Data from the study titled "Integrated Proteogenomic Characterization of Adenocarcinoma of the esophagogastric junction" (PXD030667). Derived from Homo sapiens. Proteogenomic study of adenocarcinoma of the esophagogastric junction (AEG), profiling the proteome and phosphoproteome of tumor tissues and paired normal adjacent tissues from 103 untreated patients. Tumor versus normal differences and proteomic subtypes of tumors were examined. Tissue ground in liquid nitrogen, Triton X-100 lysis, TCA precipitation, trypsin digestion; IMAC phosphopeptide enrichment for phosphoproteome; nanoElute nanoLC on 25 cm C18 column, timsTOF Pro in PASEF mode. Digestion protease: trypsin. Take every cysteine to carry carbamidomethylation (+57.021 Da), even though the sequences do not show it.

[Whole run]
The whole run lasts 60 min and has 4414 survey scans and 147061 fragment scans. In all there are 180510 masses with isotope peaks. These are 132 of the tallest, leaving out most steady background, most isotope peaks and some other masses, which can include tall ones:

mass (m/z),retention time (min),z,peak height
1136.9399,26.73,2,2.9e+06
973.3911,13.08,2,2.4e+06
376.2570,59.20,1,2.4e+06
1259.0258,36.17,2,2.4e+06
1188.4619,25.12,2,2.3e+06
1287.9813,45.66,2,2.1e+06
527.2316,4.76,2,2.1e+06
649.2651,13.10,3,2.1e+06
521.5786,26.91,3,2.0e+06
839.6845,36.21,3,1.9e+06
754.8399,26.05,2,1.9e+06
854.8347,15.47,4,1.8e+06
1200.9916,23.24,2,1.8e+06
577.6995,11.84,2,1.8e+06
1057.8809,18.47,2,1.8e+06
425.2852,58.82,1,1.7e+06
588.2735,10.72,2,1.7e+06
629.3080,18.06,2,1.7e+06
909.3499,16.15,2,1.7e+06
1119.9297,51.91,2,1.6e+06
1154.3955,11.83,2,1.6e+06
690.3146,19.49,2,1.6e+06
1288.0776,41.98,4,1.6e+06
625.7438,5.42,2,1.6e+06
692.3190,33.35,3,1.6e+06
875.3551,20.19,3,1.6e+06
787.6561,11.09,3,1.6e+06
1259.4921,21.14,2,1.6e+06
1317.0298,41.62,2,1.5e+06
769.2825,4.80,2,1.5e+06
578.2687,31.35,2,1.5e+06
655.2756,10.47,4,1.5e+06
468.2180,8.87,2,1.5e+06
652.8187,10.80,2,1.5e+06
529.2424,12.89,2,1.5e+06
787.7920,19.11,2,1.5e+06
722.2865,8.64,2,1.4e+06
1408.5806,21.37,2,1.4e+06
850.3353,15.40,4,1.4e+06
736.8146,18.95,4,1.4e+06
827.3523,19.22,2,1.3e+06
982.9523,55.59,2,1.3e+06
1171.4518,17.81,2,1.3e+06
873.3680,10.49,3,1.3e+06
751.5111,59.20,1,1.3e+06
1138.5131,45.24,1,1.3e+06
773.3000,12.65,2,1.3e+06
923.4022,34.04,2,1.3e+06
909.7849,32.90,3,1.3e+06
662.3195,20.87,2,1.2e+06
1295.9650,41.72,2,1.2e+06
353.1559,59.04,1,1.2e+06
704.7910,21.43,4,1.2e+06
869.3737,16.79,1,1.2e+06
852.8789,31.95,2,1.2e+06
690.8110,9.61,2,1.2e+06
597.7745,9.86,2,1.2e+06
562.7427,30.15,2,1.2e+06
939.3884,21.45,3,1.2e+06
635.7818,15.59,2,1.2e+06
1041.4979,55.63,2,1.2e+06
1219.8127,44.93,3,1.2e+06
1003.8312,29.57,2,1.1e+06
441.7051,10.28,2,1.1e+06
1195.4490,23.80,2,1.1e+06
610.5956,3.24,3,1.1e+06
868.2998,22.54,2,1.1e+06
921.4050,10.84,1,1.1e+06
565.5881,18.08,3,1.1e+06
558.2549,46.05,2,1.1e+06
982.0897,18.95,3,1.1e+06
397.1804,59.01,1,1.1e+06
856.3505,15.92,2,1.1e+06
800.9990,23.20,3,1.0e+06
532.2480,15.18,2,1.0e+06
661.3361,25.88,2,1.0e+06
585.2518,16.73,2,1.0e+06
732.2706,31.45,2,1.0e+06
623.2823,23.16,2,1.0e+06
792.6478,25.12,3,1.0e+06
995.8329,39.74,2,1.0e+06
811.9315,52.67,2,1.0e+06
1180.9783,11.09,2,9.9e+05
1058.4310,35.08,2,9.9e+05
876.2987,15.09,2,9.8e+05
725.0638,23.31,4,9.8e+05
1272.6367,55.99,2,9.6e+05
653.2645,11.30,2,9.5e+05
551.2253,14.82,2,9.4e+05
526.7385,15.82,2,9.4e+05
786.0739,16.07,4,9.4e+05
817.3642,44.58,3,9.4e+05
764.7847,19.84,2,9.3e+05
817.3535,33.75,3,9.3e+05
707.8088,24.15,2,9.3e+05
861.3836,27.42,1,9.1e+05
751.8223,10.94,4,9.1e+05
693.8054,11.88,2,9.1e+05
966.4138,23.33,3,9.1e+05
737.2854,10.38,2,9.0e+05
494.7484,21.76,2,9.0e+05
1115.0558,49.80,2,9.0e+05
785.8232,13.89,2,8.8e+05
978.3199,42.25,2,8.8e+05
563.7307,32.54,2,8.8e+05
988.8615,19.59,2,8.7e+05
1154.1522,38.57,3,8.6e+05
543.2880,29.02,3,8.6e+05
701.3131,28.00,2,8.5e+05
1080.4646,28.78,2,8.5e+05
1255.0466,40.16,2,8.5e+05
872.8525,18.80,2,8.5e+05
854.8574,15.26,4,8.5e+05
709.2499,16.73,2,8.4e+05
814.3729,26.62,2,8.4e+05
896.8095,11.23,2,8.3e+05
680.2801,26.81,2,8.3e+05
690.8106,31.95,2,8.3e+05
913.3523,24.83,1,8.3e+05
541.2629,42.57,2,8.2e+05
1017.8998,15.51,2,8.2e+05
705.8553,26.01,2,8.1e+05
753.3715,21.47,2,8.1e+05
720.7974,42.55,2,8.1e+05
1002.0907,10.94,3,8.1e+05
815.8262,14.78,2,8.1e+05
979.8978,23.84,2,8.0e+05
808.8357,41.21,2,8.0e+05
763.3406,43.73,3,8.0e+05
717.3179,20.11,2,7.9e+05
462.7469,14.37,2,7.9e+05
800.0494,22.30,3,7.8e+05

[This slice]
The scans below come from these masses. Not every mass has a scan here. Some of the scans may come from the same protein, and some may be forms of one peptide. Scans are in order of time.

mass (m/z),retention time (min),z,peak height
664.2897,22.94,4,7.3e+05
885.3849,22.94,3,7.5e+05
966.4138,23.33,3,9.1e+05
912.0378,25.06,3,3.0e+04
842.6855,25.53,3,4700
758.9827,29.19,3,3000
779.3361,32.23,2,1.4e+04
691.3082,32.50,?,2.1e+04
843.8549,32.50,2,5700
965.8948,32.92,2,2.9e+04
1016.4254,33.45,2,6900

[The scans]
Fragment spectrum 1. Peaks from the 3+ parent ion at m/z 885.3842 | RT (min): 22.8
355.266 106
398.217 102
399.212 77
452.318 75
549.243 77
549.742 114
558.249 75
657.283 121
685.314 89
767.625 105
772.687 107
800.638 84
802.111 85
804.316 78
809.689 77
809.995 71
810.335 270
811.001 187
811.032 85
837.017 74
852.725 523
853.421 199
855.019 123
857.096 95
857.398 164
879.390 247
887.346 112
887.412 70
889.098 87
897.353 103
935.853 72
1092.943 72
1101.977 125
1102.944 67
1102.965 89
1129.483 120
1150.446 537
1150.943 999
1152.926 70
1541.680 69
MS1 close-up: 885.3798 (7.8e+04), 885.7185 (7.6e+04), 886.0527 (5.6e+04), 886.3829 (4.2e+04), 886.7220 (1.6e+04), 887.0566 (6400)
Peptide candidates:
1) LLKPGEEPSEYT[Phospho]DEEDTKDHNK (45%)
2) LLKPGEEPS[Phospho]EYTDEEDTKDHNK (25%)
3) LLKPGEEPSEY[Phospho]TDEEDTKDHNK (15%)
4) LLKPGEEPSEYTDEEDT[Phospho]KDHNK (5%)
The peaks do not settle the modification site.
From: Membrane-associated progesterone receptor component 2 (PGRMC2, O15173)
Ions assigned (best match): 398.217: y3+ +HNK, 857.398: y7+, 558.249: y9++ +EE, 1150.446: y19++, 809.995: y20+++ +K, 355.266: b3+ +LLK, 452.318: b4+ +P, 549.243: y9-H2O++, 549.742: y9-NH3++, 657.283: y11-H3PO4++, 935.853: y15-NH3++, 852.725: prec-H3PO4+++, 879.390: prec-H2O+++, 1150.943: y19++ isotope

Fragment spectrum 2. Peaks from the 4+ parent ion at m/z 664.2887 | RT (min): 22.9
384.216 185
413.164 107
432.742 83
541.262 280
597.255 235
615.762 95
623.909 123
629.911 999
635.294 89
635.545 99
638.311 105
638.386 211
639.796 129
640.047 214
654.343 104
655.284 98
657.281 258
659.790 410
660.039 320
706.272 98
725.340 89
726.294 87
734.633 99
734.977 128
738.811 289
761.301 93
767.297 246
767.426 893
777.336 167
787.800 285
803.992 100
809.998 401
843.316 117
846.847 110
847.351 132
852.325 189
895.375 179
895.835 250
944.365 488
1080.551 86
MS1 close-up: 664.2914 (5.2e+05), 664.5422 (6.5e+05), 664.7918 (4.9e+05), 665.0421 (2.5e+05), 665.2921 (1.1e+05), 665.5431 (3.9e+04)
Peptide candidates:
1) LLKPGEEPSEYT[Phospho]DEEDTKDHNK (60%)
2) LLKPGEEPSEYTDEEDT[Phospho]KDHNK (30%)
The peaks do not settle the modification site.
From: Membrane-associated progesterone receptor component 2 (PGRMC2, O15173)
Ions assigned (best match): 615.762: y10++, 706.272: y11++ +T[Phospho], 787.800: y12++ +Y, 852.325: y13++ +E, 895.835: y14++ +S, 944.365: y15++ +P, 629.911: y15+++, 767.297: y19+++, 809.998: y20+++ +K, 638.386: b6+, 767.426: b7+ +E, 384.216: b7++, 432.742: b8++ +P, 1080.551: b10+ +SE, 657.281: y11-H3PO4++, 738.811: y12-H3PO4++, 843.316: y13-H2O++, 846.847: y14-H3PO4++, 895.375: y15-H3PO4++, 639.796: prec-H3PO4++++, 659.790: prec-H2O++++, 660.039: prec-NH3++++, 413.164: int. PGEE, 640.047: prec-H3PO4++++ isotope, 847.351: y14-H3PO4++ isotope

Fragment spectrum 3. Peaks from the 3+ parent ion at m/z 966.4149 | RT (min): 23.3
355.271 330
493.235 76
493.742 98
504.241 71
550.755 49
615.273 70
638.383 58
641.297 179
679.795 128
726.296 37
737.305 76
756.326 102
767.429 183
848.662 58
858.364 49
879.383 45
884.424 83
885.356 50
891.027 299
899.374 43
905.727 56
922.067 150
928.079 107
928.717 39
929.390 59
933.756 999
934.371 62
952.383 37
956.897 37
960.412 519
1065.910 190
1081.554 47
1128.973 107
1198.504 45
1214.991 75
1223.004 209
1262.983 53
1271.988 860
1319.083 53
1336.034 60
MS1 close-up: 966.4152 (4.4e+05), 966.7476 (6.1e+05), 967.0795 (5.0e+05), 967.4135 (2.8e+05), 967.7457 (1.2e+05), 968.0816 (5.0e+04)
Peptide candidates:
1) LLKPGEEPS[Phospho]EYTDEEDTKDHNKQD (65%)
2) LLKPGEEPSEYT[Phospho]DEEDTKDHNKQD (25%)
3) LLKPGEEPSEY[Phospho]TDEEDTKDHNKQD (10%)
The peaks do not settle the modification site.
From: Membrane-associated progesterone receptor component 2 (PGRMC2, O15173)
Ions assigned (best match): 504.241: y4+, 641.297: y5+ +H, 756.326: y6+ +D, 884.424: y7+ +K, 493.235: y8++ +T, 550.755: y9++ +D, 615.273: y10++ +E, 679.795: y11++ +E, 737.305: y12++ +D, 1065.910: y17++, 1271.988: y21++, 1336.034: y22++ +K, 891.027: y22+++, 928.717: y23+++ +L, 355.271: b3+ +LLK, 638.383: b6+ +PGE, 767.429: b7+ +E, 899.374: b15++, 956.897: b16++ +D, 1128.973: b19++ +TKD, 1223.004: y21-H3PO4++, 1262.983: y21-H2O++, 933.756: prec-H3PO4+++, 960.412: prec-H2O+++

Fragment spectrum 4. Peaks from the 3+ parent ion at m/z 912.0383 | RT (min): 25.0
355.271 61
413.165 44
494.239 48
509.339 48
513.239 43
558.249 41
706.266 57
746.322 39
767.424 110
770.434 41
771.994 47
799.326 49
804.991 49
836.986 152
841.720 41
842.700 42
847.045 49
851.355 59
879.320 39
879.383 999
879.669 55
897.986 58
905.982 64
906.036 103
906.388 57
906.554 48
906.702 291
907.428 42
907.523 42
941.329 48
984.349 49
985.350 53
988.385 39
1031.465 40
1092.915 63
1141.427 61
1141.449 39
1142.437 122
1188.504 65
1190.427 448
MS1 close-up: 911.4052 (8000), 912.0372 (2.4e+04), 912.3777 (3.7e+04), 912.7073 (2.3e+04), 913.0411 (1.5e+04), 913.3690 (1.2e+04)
Peptide candidates:
1) LLKPGEEPS[Phospho]EYT[Phospho]DEEDTKDHNK (35%)
2) LLKPGEEPS[Phospho]EYTDEEDT[Phospho]KDHNK (20%)
3) LLKPGEEPS[Phospho]EY[Phospho]TDEEDTKDHNK (15%)
4) LLKPGEEPSEY[Phospho]T[Phospho]DEEDTKDHNK (10%)
The peaks do not settle the modification site.
From: Membrane-associated progesterone receptor component 2 (PGRMC2, O15173), if the peptide is right
Ions assigned (best match): 513.239: y4+, 558.249: y9++, 706.266: y11++ +T[Phospho]D, 984.349: y15++, 1190.427: y19++, 355.271: b3+ +LLK, 509.339: b5+ +PG, 767.424: b7+ +EE, 1031.465: b9+ +PS[Phospho], 1092.915: y18-H3PO4++, 1141.449: y19-H3PO4++, 1188.504: b20-H3PO4++, 879.383: prec-H3PO4+++, 906.036: prec-H2O+++, 413.165: int. PGEE

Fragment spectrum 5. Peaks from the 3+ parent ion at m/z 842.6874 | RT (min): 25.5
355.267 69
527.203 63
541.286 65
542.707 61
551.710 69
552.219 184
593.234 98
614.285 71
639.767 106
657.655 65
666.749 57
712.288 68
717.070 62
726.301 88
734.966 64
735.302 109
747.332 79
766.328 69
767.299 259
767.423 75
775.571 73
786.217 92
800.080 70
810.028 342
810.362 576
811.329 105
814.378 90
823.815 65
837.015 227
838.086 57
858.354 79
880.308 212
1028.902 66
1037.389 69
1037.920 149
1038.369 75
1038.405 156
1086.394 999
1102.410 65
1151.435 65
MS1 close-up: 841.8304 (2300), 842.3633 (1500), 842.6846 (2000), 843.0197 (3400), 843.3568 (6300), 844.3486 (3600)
Peptide candidates:
1) LLKPGEEPSEYT[Phospho]DEEDTKDHN (40%)
2) LLKPGEEPS[Phospho]EYTDEEDTKDHN (35%)
3) LLKPGEEPSEY[Phospho]TDEEDTKDHN (15%)
The peaks do not settle the modification site.
From: Membrane-associated progesterone receptor component 2 (PGRMC2, O15173)
Ions assigned (best match): 614.285: y5+, 858.354: y7+ +ED, 1102.410: y9+ +DE, 551.710: y9++, 880.308: y14++, 1086.394: y18++, 767.299: y19+++ +K, 355.267: b3+ +LLK, 767.423: b7+, 712.288: y6-NH3+, 542.707: y9-H2O++, 593.234: y10-H3PO4++, 1037.389: y18-H3PO4++, 810.028: prec-H3PO4+++, 837.015: prec-NH3+++, 810.362: prec-H3PO4+++ isotope

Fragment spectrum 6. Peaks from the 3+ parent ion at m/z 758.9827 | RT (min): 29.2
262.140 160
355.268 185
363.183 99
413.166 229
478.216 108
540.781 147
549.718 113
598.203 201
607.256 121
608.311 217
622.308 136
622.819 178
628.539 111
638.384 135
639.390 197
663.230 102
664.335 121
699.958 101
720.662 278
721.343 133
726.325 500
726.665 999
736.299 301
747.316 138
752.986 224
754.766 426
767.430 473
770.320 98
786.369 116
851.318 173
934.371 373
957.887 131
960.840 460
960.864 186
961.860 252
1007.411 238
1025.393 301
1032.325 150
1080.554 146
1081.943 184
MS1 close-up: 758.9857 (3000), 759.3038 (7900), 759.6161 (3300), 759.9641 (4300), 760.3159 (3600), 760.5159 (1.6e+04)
Peptide candidates:
1) LLKPGEEPSEYT[Phospho]DEEDTKD (95%)
From: Membrane-associated progesterone receptor component 2 (PGRMC2, O15173)
Ions assigned: 262.140: y2+ +KD, 363.183: y3+ +T, 478.216: y4+ +D, 607.256: y5+ +E, 736.299: y6+ +E, 851.318: y7+ +D, 1032.325: y8+ +T[Phospho], 598.203: y9++ +Y, 754.766: y12++ +PSE, 960.840: y16++, 355.268: b3+ +LLK, 638.384: b6+ +PGE, 767.430: b7+ +E, 1080.554: b10+ +PSE, 540.781: b10++, 622.308: b11++ +Y, 770.320: b13++ +T[Phospho]D, 1007.411: b17++, 934.371: y8-H3PO4+, 721.343: b13-H3PO4++, 726.325: prec-H3PO4+++, 752.986: prec-H2O+++, 413.166: int. PGEE, 726.665: prec-H3PO4+++ isotope

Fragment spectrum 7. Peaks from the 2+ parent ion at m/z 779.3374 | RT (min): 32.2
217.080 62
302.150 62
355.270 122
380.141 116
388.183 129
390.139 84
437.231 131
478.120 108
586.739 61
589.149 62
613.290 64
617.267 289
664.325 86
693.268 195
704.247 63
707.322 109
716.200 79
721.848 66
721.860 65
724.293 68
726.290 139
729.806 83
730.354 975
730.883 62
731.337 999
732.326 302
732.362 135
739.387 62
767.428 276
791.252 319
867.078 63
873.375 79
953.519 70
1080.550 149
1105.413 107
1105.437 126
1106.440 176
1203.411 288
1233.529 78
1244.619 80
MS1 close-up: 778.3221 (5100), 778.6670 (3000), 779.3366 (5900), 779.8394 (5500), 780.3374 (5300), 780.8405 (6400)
Compared with scan 6, this peptide measures about 717.27 Da lighter. Shared peaks include scan 6's b3+, b7+ and b10+.
Peptide candidates:
1) LLKPGEEPSEYT[Phospho]D (90%)
From: Membrane-associated progesterone receptor component 2 (PGRMC2, O15173)
Ions assigned: 478.120: y3+ +YT[Phospho]D, 791.252: y6+ +PSE, 1203.411: y10+, 355.270: b3+ +LLK, 767.428: b7+, 1080.550: b10+ +PSE, 217.080: y2-H3PO4+, 380.141: y3-H3PO4+, 589.149: y4-H2O+, 693.268: y6-H3PO4+, 1105.437: y10-H3PO4+, 1233.529: y11-H3PO4+, 617.267: y11-H3PO4++, 730.354: prec-H3PO4++

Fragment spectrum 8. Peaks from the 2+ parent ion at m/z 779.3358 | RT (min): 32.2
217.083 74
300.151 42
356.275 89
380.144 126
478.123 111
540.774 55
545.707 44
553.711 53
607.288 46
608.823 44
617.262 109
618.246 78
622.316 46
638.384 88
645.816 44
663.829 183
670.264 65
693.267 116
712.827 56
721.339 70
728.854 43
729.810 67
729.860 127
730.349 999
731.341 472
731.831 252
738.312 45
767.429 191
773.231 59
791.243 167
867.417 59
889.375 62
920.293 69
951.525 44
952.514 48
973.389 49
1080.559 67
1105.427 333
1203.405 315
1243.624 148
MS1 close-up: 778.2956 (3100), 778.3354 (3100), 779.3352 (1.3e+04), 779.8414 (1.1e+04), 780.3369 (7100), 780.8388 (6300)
Same precursor as scan 7 and at about the same time. Shared peaks include that scan's b7+, b10+, y3+, y6+ and y10+.
Peptide candidates:
1) LLKPGEEPSEYT[Phospho]D (99%)
From: Membrane-associated progesterone receptor component 2 (PGRMC2, O15173)
Ions assigned: 478.123: y3+ +YT[Phospho]D, 791.243: y6+ +PSE, 920.293: y7+ +E, 1203.405: y10+ +PGE, 638.384: b6+, 767.429: b7+ +E, 951.525: b9+ +PS, 1080.559: b10+ +E, 540.774: b10++, 1243.624: b11+ +Y, 622.316: b11++, 712.827: b12++ +T[Phospho], 217.083: y2-H3PO4+, 380.144: y3-H3PO4+, 693.267: y6-H3PO4+, 773.231: y6-H2O+, 1105.427: y10-H3PO4+, 617.262: y11-H3PO4++, 663.829: b12-H3PO4++, 730.349: prec-H3PO4++

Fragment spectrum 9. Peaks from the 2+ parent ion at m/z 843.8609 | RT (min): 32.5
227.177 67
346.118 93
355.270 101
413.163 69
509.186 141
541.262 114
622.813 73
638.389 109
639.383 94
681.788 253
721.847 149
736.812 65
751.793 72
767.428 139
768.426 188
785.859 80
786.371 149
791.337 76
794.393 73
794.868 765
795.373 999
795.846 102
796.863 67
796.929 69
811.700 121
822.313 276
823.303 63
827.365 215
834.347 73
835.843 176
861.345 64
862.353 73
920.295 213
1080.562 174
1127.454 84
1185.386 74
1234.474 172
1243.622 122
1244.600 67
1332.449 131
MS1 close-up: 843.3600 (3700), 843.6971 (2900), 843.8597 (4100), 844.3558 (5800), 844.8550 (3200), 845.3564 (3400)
Relative to scan 7, the neutral mass is about 129.05 Da heavier. The peaks in common include scan 7's b3+, b7+ and b10+. Moved by the same mass: scan 7's y6+ to 920.295 (y7+ here), y10+ to 1332.449 (y11+ here).
Peptide candidates:
1) LLKPGEEPSEYT[Phospho]DE (90%)
From: Membrane-associated progesterone receptor component 2 (PGRMC2, O15173)
Ions assigned: 920.295: y7+, 1332.449: y11+, 227.177: b2+ +LL, 355.270: b3+ +K, 638.389: b6+ +PGE, 767.428: b7+ +E, 1080.562: b10+ +PSE, 1243.622: b11+ +Y, 346.118: y3-H3PO4+, 509.186: y4-H3PO4+, 822.313: y7-H3PO4+, 1234.474: y11-H3PO4+, 681.788: y12-H3PO4++, 794.868: prec-H3PO4++, 795.373: prec-H3PO4++ isotope

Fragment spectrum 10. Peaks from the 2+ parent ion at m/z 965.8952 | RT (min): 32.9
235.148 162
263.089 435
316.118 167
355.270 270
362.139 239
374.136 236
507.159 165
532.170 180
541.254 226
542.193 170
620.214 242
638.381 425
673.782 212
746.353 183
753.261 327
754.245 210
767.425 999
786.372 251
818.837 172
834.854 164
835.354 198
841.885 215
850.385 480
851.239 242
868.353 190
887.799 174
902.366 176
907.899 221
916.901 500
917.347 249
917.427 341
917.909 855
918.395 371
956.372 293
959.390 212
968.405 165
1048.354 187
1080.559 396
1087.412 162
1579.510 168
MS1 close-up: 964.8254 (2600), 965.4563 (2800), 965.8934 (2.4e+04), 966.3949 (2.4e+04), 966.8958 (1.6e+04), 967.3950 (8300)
Against scan 9, this peptide measures about 244.07 Da heavier. Shared peaks include scan 9's b3+, b6+, b7+ and b10+.
Peptide candidates:
1) LLKPGEEPSEYT[Phospho]DEED (55%)
2) LLKPGEEPSEY[Phospho]TDEED (20%)
The peaks do not settle the modification site.
From: Membrane-associated progesterone receptor component 2 (PGRMC2, O15173), if the peptide is right
Ions assigned (best match): 263.089: y2+ +ED, 507.159: y4+ +DE, 851.239: y6+ +YT[Phospho], 355.270: b3+ +LLK, 638.381: b6+ +PGE, 767.425: b7+ +E, 1080.559: b10+ +PSE, 834.854: b14++, 753.261: y6-H3PO4+, 850.385: b15-H3PO4++, 916.901: prec-H3PO4++, 835.354: b14++ isotope

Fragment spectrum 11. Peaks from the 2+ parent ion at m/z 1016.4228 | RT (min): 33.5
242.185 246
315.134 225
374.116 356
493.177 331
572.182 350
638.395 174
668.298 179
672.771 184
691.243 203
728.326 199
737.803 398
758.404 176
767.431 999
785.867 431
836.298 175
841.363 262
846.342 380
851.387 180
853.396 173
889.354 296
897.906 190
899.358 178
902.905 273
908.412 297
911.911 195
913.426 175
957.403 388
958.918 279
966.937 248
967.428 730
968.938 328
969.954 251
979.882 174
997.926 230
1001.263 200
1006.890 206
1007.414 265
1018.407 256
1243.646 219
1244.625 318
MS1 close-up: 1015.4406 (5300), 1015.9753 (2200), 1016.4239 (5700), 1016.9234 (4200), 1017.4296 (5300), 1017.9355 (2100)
Peptide candidates:
1) LLKPGEEPS[Phospho]EYTDEEDT (55%)
2) LLKPGEEPSEYT[Phospho]DEEDT (10%)
3) LLKPGEEPSEY[Phospho]TDEEDT (5%)
The peaks do not settle the modification site.
From: Membrane-associated progesterone receptor component 2 (PGRMC2, O15173), if the peptide is right
Ions assigned (best match): 493.177: y4+, 638.395: b6+, 767.431: b7+ +E, 691.243: y6-H2O+, 785.867: b14-H3PO4++, 967.428: prec-H3PO4++, 1007.414: prec-H2O++

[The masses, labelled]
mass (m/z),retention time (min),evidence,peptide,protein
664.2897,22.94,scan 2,LLKPGEEPSEYT[Phospho]DEEDTKDHNK (site uncertain),PGRMC2
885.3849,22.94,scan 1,LLKPGEEPSEYT[Phospho]DEEDTKDHNK (site uncertain),PGRMC2
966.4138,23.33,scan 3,LLKPGEEPS[Phospho]EYTDEEDTKDHNKQD (site uncertain),PGRMC2
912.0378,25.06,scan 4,LLKPGEEPS[Phospho]EYT[Phospho]DEEDTKDHNK (only a guess),"PGRMC2, if the peptide is right"
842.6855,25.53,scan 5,LLKPGEEPSEYT[Phospho]DEEDTKDHN (site uncertain),PGRMC2
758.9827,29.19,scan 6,LLKPGEEPSEYT[Phospho]DEEDTKD,PGRMC2
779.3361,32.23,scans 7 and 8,LLKPGEEPSEYT[Phospho]D,PGRMC2
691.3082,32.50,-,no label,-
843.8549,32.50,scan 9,LLKPGEEPSEYT[Phospho]DE,PGRMC2
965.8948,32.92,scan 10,LLKPGEEPSEYT[Phospho]DEED (uncertain),"PGRMC2, if the peptide is right"
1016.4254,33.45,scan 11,LLKPGEEPS[Phospho]EYTDEEDT (uncertain),"PGRMC2, if the peptide is right"

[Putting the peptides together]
- Scans 1, 2, 3, 5, 6, 7, 8 and 9: 6 peptides of Membrane-associated progesterone receptor component 2 (PGRMC2, O15173). These scans cover residues 200-223 of its 223 residues. Scans 4, 10 and 11 may belong here too.